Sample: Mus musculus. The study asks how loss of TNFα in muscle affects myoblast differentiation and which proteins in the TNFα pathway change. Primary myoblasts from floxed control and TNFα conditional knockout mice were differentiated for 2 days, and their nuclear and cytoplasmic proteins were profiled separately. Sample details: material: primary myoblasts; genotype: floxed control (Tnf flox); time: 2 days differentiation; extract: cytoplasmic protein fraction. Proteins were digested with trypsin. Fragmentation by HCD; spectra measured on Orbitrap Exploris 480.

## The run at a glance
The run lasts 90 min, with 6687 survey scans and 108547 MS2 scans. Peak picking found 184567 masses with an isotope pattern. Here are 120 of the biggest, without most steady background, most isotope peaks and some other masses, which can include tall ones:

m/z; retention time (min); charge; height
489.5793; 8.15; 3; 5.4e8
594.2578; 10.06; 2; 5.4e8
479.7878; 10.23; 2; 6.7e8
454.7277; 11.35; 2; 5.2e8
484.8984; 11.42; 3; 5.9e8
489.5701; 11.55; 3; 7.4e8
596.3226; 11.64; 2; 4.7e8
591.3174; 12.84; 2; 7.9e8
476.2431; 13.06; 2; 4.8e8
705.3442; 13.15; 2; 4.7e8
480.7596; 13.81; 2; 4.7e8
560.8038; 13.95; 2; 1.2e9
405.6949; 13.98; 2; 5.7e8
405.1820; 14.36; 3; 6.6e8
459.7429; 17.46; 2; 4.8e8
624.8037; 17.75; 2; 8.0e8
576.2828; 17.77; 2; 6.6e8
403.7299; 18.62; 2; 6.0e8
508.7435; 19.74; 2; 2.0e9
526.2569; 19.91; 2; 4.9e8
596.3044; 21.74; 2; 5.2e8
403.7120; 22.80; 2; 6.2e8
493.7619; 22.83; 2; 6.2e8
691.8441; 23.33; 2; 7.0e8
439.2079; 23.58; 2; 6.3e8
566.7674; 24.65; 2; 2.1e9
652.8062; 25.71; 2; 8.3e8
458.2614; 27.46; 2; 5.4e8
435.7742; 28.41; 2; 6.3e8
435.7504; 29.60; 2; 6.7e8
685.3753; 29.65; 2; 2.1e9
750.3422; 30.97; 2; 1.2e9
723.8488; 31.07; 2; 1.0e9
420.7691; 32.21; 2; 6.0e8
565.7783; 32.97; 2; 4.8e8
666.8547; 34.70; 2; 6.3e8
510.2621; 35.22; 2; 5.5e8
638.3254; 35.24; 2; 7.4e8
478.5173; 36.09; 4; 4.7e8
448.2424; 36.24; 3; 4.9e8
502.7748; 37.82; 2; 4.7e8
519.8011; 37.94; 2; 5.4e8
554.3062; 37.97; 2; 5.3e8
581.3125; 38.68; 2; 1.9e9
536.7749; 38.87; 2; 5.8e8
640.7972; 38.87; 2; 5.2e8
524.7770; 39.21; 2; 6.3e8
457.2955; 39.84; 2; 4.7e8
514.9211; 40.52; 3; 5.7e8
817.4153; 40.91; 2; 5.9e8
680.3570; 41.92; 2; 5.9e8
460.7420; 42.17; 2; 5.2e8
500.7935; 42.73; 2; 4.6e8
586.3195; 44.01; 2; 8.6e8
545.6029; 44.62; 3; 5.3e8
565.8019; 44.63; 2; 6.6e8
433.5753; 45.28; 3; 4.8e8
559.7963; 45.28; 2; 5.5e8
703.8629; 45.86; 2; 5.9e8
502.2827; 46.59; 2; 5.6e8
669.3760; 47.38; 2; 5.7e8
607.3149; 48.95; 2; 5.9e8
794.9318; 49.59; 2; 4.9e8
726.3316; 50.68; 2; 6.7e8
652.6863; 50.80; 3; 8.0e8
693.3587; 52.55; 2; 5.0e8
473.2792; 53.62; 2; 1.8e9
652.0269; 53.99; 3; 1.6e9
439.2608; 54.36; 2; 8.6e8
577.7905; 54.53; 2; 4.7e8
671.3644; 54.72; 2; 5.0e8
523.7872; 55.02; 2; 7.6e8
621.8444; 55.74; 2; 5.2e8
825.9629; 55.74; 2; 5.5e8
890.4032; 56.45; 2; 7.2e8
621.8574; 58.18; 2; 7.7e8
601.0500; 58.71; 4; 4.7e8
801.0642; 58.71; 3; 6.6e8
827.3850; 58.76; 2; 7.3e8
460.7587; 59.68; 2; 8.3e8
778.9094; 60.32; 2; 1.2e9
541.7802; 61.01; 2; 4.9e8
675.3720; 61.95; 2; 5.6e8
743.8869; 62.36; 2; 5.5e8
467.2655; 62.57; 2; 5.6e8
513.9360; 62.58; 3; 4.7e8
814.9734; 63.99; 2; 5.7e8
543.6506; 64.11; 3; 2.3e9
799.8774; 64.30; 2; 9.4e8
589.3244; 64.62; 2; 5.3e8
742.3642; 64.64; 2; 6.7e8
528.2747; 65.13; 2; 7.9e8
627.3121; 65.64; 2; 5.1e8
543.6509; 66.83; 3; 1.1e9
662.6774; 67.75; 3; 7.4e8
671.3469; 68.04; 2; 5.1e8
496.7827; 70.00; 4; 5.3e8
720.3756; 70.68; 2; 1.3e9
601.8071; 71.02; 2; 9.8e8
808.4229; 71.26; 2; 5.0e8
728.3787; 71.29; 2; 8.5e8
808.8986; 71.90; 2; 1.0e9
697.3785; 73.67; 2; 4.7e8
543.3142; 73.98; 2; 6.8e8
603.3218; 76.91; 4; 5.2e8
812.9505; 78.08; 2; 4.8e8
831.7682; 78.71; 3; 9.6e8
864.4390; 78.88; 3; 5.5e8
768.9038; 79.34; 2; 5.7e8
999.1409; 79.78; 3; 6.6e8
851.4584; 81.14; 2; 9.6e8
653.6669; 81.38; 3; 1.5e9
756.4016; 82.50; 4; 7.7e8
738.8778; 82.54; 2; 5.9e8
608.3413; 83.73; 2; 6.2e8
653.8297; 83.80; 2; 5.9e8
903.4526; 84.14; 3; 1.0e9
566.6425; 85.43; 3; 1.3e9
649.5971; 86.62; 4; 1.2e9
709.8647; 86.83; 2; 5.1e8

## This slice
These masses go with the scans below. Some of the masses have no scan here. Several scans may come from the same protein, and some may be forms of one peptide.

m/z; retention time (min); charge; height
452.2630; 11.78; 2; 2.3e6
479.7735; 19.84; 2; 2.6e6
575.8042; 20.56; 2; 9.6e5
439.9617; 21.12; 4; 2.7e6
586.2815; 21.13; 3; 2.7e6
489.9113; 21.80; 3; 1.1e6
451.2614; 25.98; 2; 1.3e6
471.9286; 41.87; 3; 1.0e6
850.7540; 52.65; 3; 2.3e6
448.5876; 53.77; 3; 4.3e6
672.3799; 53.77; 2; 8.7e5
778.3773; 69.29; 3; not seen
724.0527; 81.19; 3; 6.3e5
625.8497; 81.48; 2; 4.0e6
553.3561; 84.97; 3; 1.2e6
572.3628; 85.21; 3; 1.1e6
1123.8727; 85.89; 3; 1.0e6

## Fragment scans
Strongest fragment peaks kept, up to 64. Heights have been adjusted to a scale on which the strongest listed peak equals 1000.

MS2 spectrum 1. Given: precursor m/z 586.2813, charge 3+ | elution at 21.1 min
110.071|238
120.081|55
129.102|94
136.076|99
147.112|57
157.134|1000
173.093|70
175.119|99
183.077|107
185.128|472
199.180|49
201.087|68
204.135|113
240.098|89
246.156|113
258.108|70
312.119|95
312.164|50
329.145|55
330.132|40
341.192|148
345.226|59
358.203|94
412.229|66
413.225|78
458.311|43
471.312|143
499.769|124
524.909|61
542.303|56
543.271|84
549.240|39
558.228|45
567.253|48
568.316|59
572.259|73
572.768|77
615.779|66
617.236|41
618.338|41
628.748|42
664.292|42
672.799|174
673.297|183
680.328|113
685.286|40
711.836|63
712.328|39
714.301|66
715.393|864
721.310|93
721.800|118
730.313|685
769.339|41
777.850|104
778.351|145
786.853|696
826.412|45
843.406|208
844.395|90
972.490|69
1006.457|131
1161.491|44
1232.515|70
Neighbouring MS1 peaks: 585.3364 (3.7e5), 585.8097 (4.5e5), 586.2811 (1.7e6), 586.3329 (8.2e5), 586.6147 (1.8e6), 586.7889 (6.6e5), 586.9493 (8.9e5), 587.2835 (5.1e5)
ID: ALLN(deam)NSHYYHMAHGK, good; else ALLNN(deam)SHYYHMAHGK, speculative
Fragment matches under the best match: 157.134 = a2, 786.853 = y13++, 730.313 = y12++, 185.128 = b2, 110.071 = Imm-H, 843.406 = y7, 673.297 = b11++, 672.799 = y11++, 341.192 = y3, 778.351 = y13-NH3++, 1006.457 = y8, 721.800 = y12-NH3++, 204.135 = y2, 680.328 = y6, 777.850 = y13-H2O++, 136.076 = Imm-Y, 129.102 = y1-H2O, 721.310 = y12-H2O++, 543.271 = y5, 572.259 = y9++, 412.229 = y4, 615.779 = y10++, 524.909 = y13+++, 147.112 = y1, 664.292 = b11-H2O++

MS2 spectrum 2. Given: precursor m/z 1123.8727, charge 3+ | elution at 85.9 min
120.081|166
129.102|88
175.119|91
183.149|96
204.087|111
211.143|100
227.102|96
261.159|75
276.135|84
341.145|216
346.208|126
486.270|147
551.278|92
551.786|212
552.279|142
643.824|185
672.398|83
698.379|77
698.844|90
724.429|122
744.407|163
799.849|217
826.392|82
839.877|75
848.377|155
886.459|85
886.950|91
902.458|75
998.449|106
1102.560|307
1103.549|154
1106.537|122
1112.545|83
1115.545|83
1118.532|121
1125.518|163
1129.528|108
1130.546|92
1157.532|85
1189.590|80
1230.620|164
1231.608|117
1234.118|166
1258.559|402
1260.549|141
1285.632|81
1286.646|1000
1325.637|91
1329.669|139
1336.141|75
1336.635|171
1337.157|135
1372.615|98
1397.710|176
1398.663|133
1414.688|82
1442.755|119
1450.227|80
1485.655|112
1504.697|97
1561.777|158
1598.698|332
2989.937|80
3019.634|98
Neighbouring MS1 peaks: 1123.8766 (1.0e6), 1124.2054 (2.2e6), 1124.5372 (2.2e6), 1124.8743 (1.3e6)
ID: FILDGWHEMEPENPLFQPSPSMN(deam)NLVAQK, fair; else FILDGWHEMEPENPLFQPSPSMNN(deam)LVAQK, speculative
Fragment matches under the best match: 1286.646 = y12, 1258.559 = b10, 1598.698 = b13, 1102.560 = y10, 799.849 = b13++, 341.145 = int PEN, 551.786 = y10++, 643.824 = y12++, 120.081 = Imm-F, 1125.518 = b19-H2O++, 1561.777 = y14, 848.377 = b14++, 486.270 = int PLFQ, 346.208 = y3, 1129.528 = b9, 211.143 = int PL, 183.149 = int PL-CO, 227.102 = int EP, 698.844 = y13-H2O++, 129.102 = y1-H2O, 886.459 = y16++, 276.135 = int FQ, 672.398 = y6, 1112.545 = y20-NH3++, 1414.688 = y13, 1189.590 = y11, 261.159 = b2, 839.877 = b14-NH3++

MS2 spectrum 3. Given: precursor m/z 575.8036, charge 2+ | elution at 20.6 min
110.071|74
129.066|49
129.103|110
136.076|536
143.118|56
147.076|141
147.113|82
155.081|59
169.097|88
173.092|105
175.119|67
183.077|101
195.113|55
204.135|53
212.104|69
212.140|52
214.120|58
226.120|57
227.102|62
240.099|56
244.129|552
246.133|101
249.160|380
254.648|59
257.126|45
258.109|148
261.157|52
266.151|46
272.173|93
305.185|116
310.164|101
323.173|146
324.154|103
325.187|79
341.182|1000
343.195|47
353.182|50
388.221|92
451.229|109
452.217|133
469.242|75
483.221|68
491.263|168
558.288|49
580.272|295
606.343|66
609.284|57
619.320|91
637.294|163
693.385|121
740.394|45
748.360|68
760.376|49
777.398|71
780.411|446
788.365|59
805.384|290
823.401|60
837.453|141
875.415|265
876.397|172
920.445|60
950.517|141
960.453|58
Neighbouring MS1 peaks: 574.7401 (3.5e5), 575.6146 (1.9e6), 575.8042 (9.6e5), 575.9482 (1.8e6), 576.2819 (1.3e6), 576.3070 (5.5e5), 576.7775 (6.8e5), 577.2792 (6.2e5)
ID: EAGLSSSTITGK, firm
Fragment matches: 780.411 = y8, 258.109 = b3, 950.517 = y10, 693.385 = y7, 305.185 = y3, 129.103 = y1-H2O, 173.092 = a2, 183.077 = b2-H2O, 147.113 = y1, 606.343 = y6, 240.099 = b3-H2O, 204.135 = y2, 353.182 = b4-H2O

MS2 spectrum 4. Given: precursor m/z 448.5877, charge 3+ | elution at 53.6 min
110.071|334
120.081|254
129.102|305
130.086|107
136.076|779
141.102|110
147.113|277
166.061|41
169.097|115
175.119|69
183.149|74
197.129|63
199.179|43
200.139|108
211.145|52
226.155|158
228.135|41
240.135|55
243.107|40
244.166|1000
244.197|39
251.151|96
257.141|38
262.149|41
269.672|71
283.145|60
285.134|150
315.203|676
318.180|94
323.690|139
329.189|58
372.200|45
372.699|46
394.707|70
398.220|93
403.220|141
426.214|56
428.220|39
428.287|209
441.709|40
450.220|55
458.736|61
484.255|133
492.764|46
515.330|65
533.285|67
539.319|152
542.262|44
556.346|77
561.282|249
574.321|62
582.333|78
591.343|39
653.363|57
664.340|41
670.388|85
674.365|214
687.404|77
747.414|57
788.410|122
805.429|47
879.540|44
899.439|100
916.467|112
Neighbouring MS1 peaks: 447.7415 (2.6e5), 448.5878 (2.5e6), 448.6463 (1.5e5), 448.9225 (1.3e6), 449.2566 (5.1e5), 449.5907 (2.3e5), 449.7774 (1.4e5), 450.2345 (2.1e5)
ID: YFHLLNQIAPK, firm
Fragment matches: 244.166 = y2, 136.076 = Imm-Y, 315.203 = y3, 110.071 = Imm-H, 129.102 = y1-H2O, 147.113 = y1, 120.081 = Imm-F, 561.282 = b4, 674.365 = b5, 428.287 = y4, 226.155 = y2-H2O, 539.319 = y5-NH3, 285.134 = int FH, 788.410 = b6, 169.097 = int AP, 916.467 = b7, 141.102 = int AP-CO, 200.139 = int LN-CO, 130.086 = y1-NH3, 899.439 = b7-NH3, 251.151 = int HL, 398.220 = int FHL, 670.388 = y6, 582.333 = y10-NH3++, 556.346 = y5, 394.707 = b6++, 533.285 = a4, 458.736 = b7++, 283.145 = a2, 653.363 = y6-NH3, 450.220 = b7-NH3++, 228.135 = int LN, 243.107 = int NQ, 257.141 = int FH-CO

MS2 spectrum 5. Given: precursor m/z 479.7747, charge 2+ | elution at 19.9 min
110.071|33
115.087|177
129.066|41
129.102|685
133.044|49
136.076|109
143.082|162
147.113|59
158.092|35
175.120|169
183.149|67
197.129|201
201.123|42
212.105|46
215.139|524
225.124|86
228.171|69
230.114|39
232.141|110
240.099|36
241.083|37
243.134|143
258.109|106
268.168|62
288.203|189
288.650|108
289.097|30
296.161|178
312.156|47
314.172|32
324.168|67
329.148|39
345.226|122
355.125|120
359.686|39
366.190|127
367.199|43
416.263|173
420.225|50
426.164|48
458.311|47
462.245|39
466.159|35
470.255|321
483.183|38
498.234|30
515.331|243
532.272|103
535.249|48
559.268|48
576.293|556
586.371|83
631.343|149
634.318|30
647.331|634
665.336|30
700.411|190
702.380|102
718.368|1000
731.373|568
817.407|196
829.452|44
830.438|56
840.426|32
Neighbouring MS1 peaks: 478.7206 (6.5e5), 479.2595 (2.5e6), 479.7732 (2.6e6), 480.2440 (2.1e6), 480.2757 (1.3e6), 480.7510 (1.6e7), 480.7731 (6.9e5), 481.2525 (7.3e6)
ID: KVPVDWSK, good
Fragment matches: 129.102 = y1-H2O, 731.373 = y6, 366.190 = y6++, 228.171 = b2, 147.113 = y1, 830.438 = y7, 420.225 = y3, 535.249 = y4, 634.318 = y5

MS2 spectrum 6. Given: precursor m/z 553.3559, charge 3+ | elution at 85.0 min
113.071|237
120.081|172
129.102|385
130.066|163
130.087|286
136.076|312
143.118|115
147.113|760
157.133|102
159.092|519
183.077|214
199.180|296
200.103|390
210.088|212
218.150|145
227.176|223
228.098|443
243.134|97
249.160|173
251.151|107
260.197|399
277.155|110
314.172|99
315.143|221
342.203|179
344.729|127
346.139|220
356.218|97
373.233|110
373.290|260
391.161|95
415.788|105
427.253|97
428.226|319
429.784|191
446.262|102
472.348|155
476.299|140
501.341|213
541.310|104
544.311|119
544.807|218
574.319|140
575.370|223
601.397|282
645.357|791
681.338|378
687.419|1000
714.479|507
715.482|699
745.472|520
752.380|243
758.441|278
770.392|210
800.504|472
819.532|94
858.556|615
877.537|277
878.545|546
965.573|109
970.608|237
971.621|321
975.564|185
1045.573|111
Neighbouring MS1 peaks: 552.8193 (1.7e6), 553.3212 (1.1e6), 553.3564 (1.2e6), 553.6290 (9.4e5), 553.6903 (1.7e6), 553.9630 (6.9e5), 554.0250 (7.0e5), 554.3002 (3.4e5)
ID: KPHLVLGLLWQIIK, firm
Fragment matches: 687.419 = y5, 147.113 = y1, 858.556 = b8, 745.472 = b7, 159.092 = Imm-W, 800.504 = y6, 260.197 = y2, 129.102 = y1-H2O, 130.087 = y1-NH3, 970.608 = y8, 575.370 = b5, 501.341 = y4, 429.784 = b8++, 476.299 = b4, 344.729 = b6++, 541.310 = int LLWQ

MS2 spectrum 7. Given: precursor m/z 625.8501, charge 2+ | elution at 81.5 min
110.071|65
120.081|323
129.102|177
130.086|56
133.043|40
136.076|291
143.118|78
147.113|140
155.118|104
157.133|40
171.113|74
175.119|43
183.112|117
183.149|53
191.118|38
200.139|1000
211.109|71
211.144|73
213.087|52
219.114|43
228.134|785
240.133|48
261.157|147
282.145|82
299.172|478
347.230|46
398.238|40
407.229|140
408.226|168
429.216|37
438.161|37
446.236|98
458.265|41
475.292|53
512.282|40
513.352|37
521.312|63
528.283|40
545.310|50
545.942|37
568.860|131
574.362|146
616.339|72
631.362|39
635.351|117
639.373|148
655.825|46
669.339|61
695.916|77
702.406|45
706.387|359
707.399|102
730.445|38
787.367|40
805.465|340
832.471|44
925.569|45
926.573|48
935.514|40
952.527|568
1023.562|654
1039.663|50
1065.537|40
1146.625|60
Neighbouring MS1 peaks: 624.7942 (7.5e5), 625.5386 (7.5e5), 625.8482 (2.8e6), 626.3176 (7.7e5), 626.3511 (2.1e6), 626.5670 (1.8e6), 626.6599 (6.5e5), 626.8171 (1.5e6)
ID: NLAFVANLFNK, firm
Fragment matches: 200.139 = a2, 228.134 = b2, 1023.562 = y9, 952.527 = y8, 299.172 = b3, 706.387 = y6, 805.465 = y7, 120.081 = Imm-F, 129.102 = y1-H2O, 408.226 = y3, 261.157 = y2, 147.113 = y1, 635.351 = y5, 446.236 = b4, 282.145 = b3-NH3, 143.118 = int VA-CO, 171.113 = int VA, 616.339 = b6, 211.109 = b2-NH3, 521.312 = y4, 130.086 = y1-NH3, 545.310 = b5, 219.114 = int AF, 512.282 = y9++, 398.238 = int VANL, 528.283 = b5-NH3, 191.118 = int AF-CO, 429.216 = b4-NH3

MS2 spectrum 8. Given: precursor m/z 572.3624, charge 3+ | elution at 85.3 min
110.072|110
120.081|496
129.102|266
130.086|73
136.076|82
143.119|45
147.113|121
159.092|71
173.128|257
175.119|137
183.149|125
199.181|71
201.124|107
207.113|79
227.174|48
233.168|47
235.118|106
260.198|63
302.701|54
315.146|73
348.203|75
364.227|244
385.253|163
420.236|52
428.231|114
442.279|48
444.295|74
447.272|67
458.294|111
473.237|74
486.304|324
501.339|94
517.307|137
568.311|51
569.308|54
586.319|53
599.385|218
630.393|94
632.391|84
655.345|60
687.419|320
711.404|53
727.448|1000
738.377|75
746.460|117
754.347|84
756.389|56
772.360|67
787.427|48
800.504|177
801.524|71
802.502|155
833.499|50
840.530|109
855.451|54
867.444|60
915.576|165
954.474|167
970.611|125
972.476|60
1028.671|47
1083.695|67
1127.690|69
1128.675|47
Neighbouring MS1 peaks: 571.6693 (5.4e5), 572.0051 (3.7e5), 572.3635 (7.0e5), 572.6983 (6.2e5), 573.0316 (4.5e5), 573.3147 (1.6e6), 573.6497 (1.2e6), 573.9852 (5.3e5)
Against scan 6, this peptide measures about 57.02 Da heavier. The peaks in common include scan 6's y1, y2, y4, y5, y6 and y8. Shifted by that mass, divided by the ion's charge: that scan's b5 to 632.391 (b6 here), b7 to 802.502 (b8 here), b8 to 915.576 (b9 here), b8++ to 458.294 (b9++ here).
ID: GKPHLVLGLLWQIIK, firm
Fragment matches: 687.419 = y5, 129.102 = y1-H2O, 800.504 = y6, 915.576 = b9, 802.502 = b8, 970.611 = y8, 147.113 = y1, 428.231 = int LWQ, 458.294 = b9++, 110.072 = Imm-H, 501.339 = y4, 632.391 = b6, 348.203 = int PHL, 130.086 = y1-NH3, 159.092 = Imm-W, 1083.695 = y9, 447.272 = int PHLV, 260.198 = y2, 420.236 = b4, 1028.671 = b10

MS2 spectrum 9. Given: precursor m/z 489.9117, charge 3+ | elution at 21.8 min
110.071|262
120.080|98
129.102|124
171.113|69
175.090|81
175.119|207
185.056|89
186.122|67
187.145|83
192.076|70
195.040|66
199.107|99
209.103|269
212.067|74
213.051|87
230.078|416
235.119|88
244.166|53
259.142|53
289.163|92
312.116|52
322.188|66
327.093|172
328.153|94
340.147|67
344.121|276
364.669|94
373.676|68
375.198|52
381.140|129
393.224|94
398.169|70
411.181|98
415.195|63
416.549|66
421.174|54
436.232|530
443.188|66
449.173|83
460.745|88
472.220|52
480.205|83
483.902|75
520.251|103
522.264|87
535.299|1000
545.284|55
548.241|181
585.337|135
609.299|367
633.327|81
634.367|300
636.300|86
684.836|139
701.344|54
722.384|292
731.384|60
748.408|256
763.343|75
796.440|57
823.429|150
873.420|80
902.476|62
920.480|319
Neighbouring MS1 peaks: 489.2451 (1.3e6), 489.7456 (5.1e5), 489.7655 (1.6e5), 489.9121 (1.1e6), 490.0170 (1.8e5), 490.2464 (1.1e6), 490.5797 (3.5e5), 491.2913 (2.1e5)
ID: VCHAHPTLSEAFR, firm
Fragment matches: 609.299 = y5, 920.480 = y8, 722.384 = y6, 110.071 = Imm-H, 175.119 = y1, 548.241 = b5, 823.429 = y7, 120.080 = Imm-F, 411.181 = b4, 393.224 = y3, 364.669 = b7-H2O++, 460.745 = y8++, 522.264 = y4, 449.173 = int CHAH, 175.090 = a2, 633.327 = y11++, 483.902 = prec-H2O+++, 373.676 = b7++, 340.147 = b3, 322.188 = y2, 902.476 = y8-H2O

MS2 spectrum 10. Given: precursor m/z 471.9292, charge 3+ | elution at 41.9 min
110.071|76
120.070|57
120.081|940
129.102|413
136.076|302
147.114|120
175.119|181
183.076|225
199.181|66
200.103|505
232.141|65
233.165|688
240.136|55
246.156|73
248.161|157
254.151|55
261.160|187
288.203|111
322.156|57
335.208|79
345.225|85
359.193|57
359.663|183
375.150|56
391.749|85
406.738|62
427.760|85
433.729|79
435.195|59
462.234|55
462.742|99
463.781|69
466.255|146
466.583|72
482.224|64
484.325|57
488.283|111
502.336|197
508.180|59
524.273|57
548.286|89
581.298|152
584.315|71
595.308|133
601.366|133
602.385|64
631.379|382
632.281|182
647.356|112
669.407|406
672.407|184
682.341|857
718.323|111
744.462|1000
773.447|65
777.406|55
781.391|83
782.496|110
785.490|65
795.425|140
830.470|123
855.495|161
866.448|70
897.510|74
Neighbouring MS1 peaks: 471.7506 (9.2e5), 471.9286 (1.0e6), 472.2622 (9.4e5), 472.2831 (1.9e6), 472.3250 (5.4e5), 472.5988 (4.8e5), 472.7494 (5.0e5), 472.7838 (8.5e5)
ID: KETSADILT(-h2o)QIGR, tentative
Fragment matches: 669.407 = y6, 632.281 = b6, 175.119 = y1, 466.255 = prec-NH3+++, 782.496 = y7, 462.742 = b9-NH3++, 345.225 = y3, 391.749 = y7++, 335.208 = y6++, 897.510 = y8, 232.141 = y2, 359.193 = b3, 240.136 = b2-H2O

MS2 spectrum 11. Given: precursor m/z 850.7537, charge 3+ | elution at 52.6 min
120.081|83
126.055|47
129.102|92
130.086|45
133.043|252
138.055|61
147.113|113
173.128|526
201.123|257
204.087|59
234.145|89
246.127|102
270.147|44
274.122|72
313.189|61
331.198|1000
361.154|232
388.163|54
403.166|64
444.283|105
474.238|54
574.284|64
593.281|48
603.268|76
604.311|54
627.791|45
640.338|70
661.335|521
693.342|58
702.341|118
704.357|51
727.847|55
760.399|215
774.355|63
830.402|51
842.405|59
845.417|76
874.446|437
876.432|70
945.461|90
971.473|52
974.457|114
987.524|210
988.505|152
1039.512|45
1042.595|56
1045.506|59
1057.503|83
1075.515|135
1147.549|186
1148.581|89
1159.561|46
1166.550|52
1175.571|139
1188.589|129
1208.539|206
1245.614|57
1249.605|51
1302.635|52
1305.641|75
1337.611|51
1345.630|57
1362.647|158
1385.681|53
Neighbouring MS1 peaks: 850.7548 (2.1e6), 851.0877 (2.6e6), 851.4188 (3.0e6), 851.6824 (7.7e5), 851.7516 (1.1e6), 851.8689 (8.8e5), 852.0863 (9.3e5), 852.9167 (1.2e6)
ID: TVC(cam)IEKNETLGGTC(cam)LNVGC(cam)IPSK, firm
Fragment matches: 331.198 = y3, 173.128 = a2, 661.335 = y6, 874.446 = y8, 201.123 = b2, 133.043 = Imm-C(cam), 361.154 = b3, 760.399 = y7, 987.524 = y9, 1147.549 = y10, 1362.647 = y13, 1175.571 = y21++, 1075.515 = b9, 1188.589 = b10, 702.341 = b13++, 974.457 = b8, 147.113 = y1, 444.283 = y4, 246.127 = int C(cam)I-CO, 129.102 = y1-H2O, 945.461 = b17++, 234.145 = y2, 1057.503 = b9-H2O, 845.417 = b7, 1305.641 = y12, 274.122 = int C(cam)I, 574.284 = y10++, 403.166 = int C(cam)IE, 313.189 = y3-H2O, 693.342 = b13-H2O++, 1245.614 = b11, 1345.630 = y13-NH3, 388.163 = int C(cam)LN, 604.311 = y5, 474.238 = b4, 1385.681 = b13-H2O, 1302.635 = b12, 1166.550 = y21-H2O++, 130.086 = y1-NH3

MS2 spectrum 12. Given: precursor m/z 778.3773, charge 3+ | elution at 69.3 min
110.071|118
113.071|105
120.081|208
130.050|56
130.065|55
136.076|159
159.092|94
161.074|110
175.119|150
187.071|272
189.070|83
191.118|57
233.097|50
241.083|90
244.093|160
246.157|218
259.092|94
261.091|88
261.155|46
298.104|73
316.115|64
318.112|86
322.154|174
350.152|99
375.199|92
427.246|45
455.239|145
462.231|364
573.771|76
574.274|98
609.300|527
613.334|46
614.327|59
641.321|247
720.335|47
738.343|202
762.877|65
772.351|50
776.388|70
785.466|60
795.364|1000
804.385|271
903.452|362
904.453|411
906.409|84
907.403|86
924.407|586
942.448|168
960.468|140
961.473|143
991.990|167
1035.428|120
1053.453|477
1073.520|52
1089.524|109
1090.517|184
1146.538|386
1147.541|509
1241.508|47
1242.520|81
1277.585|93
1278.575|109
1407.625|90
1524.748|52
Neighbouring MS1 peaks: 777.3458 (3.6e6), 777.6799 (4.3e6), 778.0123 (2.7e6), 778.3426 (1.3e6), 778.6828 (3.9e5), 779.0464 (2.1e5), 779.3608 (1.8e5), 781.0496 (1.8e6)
ID: WYVGSQSPSSHDSEPWTILR with an M+1 precursor, fair
Fragment matches: 322.154 = a2, 942.448 = y17++, 991.990 = y18++, 136.076 = Imm-Y, 175.119 = y1, 110.071 = Imm-H, 350.152 = b2, 159.092 = Imm-W, 762.877 = y13++, 785.466 = y6, 1073.520 = y19++, 1524.748 = y13, 772.351 = prec-NH3+++

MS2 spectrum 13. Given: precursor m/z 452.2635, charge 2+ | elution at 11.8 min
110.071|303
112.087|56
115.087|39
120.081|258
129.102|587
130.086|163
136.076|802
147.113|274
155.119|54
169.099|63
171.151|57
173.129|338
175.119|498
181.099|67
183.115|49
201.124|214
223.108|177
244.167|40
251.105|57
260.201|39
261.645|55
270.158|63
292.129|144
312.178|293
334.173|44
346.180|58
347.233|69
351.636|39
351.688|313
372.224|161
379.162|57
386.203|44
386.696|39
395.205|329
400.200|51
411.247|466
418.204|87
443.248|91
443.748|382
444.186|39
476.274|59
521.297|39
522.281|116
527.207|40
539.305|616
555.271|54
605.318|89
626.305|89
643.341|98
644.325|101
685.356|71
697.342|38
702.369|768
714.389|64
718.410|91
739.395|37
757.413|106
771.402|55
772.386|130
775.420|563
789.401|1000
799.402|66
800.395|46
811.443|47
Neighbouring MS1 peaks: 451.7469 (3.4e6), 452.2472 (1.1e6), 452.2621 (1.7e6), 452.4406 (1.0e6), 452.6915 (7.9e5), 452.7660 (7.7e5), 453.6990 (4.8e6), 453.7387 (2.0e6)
ID: KGIEESLK, firm
Fragment matches: 129.102 = y1-H2O, 775.420 = y7, 443.748 = prec-NH3++, 147.113 = y1, 130.086 = y1-NH3, 757.413 = b7, 644.325 = b6, 718.410 = y6, 443.248 = prec-H2O++, 605.318 = y5, 626.305 = b6-H2O, 347.233 = y3, 169.099 = b2-NH3, 476.274 = y4, 260.201 = y2, 739.395 = b7-H2O

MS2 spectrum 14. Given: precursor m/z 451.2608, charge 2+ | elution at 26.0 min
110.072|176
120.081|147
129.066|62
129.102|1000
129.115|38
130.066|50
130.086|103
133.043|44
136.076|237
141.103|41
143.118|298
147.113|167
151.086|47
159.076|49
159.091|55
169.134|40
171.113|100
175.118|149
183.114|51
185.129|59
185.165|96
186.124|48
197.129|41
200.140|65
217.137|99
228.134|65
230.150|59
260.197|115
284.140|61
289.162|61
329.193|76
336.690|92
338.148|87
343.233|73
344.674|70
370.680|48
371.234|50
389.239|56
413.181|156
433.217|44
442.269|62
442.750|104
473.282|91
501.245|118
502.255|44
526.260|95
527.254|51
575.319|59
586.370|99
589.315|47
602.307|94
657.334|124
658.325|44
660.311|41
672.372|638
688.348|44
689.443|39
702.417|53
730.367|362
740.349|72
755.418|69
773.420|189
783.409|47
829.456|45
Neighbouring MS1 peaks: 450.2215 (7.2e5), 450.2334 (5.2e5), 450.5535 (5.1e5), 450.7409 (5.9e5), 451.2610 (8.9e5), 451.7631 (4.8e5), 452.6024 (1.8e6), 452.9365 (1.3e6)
ID: KTPWELK, firm
Fragment matches: 129.102 = y1-H2O, 672.372 = y5, 773.420 = y6, 147.113 = y1, 413.181 = int PWE, 260.197 = y2, 442.750 = prec-NH3++, 130.086 = y1-NH3, 336.690 = y5++, 575.319 = y4, 230.150 = b2, 389.239 = y3, 159.091 = Imm-W

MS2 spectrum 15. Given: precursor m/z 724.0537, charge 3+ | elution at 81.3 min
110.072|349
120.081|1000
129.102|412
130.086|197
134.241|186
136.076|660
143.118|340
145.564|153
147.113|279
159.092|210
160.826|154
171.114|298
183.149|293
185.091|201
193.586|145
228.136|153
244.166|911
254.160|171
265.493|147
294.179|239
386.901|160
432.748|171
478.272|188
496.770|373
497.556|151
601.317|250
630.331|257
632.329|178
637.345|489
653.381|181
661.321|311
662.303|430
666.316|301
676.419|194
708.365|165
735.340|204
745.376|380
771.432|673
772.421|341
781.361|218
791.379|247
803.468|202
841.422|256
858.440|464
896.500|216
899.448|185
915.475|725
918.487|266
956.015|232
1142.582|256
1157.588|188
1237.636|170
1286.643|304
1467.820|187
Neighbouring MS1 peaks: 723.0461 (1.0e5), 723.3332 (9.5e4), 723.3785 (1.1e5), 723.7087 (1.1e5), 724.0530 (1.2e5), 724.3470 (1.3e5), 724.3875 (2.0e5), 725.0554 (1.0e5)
ID: RPFTQN(deam)LGLEELGIELDPK, good
Fragment matches: 120.081 = Imm-F, 244.166 = y2, 915.475 = b8, 771.432 = y7, 858.440 = b7, 129.102 = y1-H2O, 745.376 = b6, 1286.643 = b11, 147.113 = y1, 630.331 = b5, 841.422 = b7-NH3, 1142.582 = y10, 601.317 = y5, 130.086 = y1-NH3, 1157.588 = b10, 254.160 = b2

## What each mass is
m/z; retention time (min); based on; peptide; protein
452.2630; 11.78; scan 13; KGIEESLK; Hadh
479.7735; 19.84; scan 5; KVPVDWSK; Pls3
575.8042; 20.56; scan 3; EAGLSSSTITGK; Camsap1
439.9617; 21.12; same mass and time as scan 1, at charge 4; ALLN(deam)NSHYYHMAHGK (site uncertain); Dld
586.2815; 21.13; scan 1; ALLN(deam)NSHYYHMAHGK (site uncertain); Dld
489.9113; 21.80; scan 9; VCHAHPTLSEAFR; Dld
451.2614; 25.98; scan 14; KTPWELK; Mtatp8
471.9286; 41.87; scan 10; KETSADILT(-h2o)QIGR (only a guess); Tmem109, if the peptide is right
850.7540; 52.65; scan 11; TVC(cam)IEKNETLGGTC(cam)LNVGC(cam)IPSK; Dld
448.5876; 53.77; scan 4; YFHLLNQIAPK; Pls3 (or a close relative)
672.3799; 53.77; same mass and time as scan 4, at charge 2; YFHLLNQIAPK; Pls3 (or a close relative)
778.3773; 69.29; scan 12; WYVGSQSPSSHDSEPWTILR with an M+1 precursor (uncertain); Camsap1, if the peptide is right
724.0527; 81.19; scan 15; RPFTQN(deam)LGLEELGIELDPK; Dld
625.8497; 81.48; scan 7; NLAFVANLFNK; Pls3
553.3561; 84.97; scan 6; KPHLVLGLLWQIIK; Pls3 (or a close relative)
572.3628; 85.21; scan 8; GKPHLVLGLLWQIIK; Pls3 (or a close relative)
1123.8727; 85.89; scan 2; FILDGWHEMEPENPLFQPSPSMN(deam)NLVAQK (site uncertain); Hadh

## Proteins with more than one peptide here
- Scans 1, 9, 11 and 15: 4 peptides of Dihydrolipoyl dehydrogenase, mitochondrial (Dld, O08749). These scans cover residues 67-104, 316-334 and 483-495 of its 509 residues.
- Scans 2 and 13: 2 peptides of Hydroxyacyl-coenzyme A dehydrogenase, mitochondrial (Hadh, Q61425). These scans cover residues 68-75 and 272-300 of its 314 residues.
- Scans 4, 5, 6, 7 and 8: 5 peptides of Plastin-3 (Pls3, Q99K51). These scans cover residues 222-236, 302-312, 366-376 and 437-444 of its 630 residues. 3 of the peptides could also come from a close relative.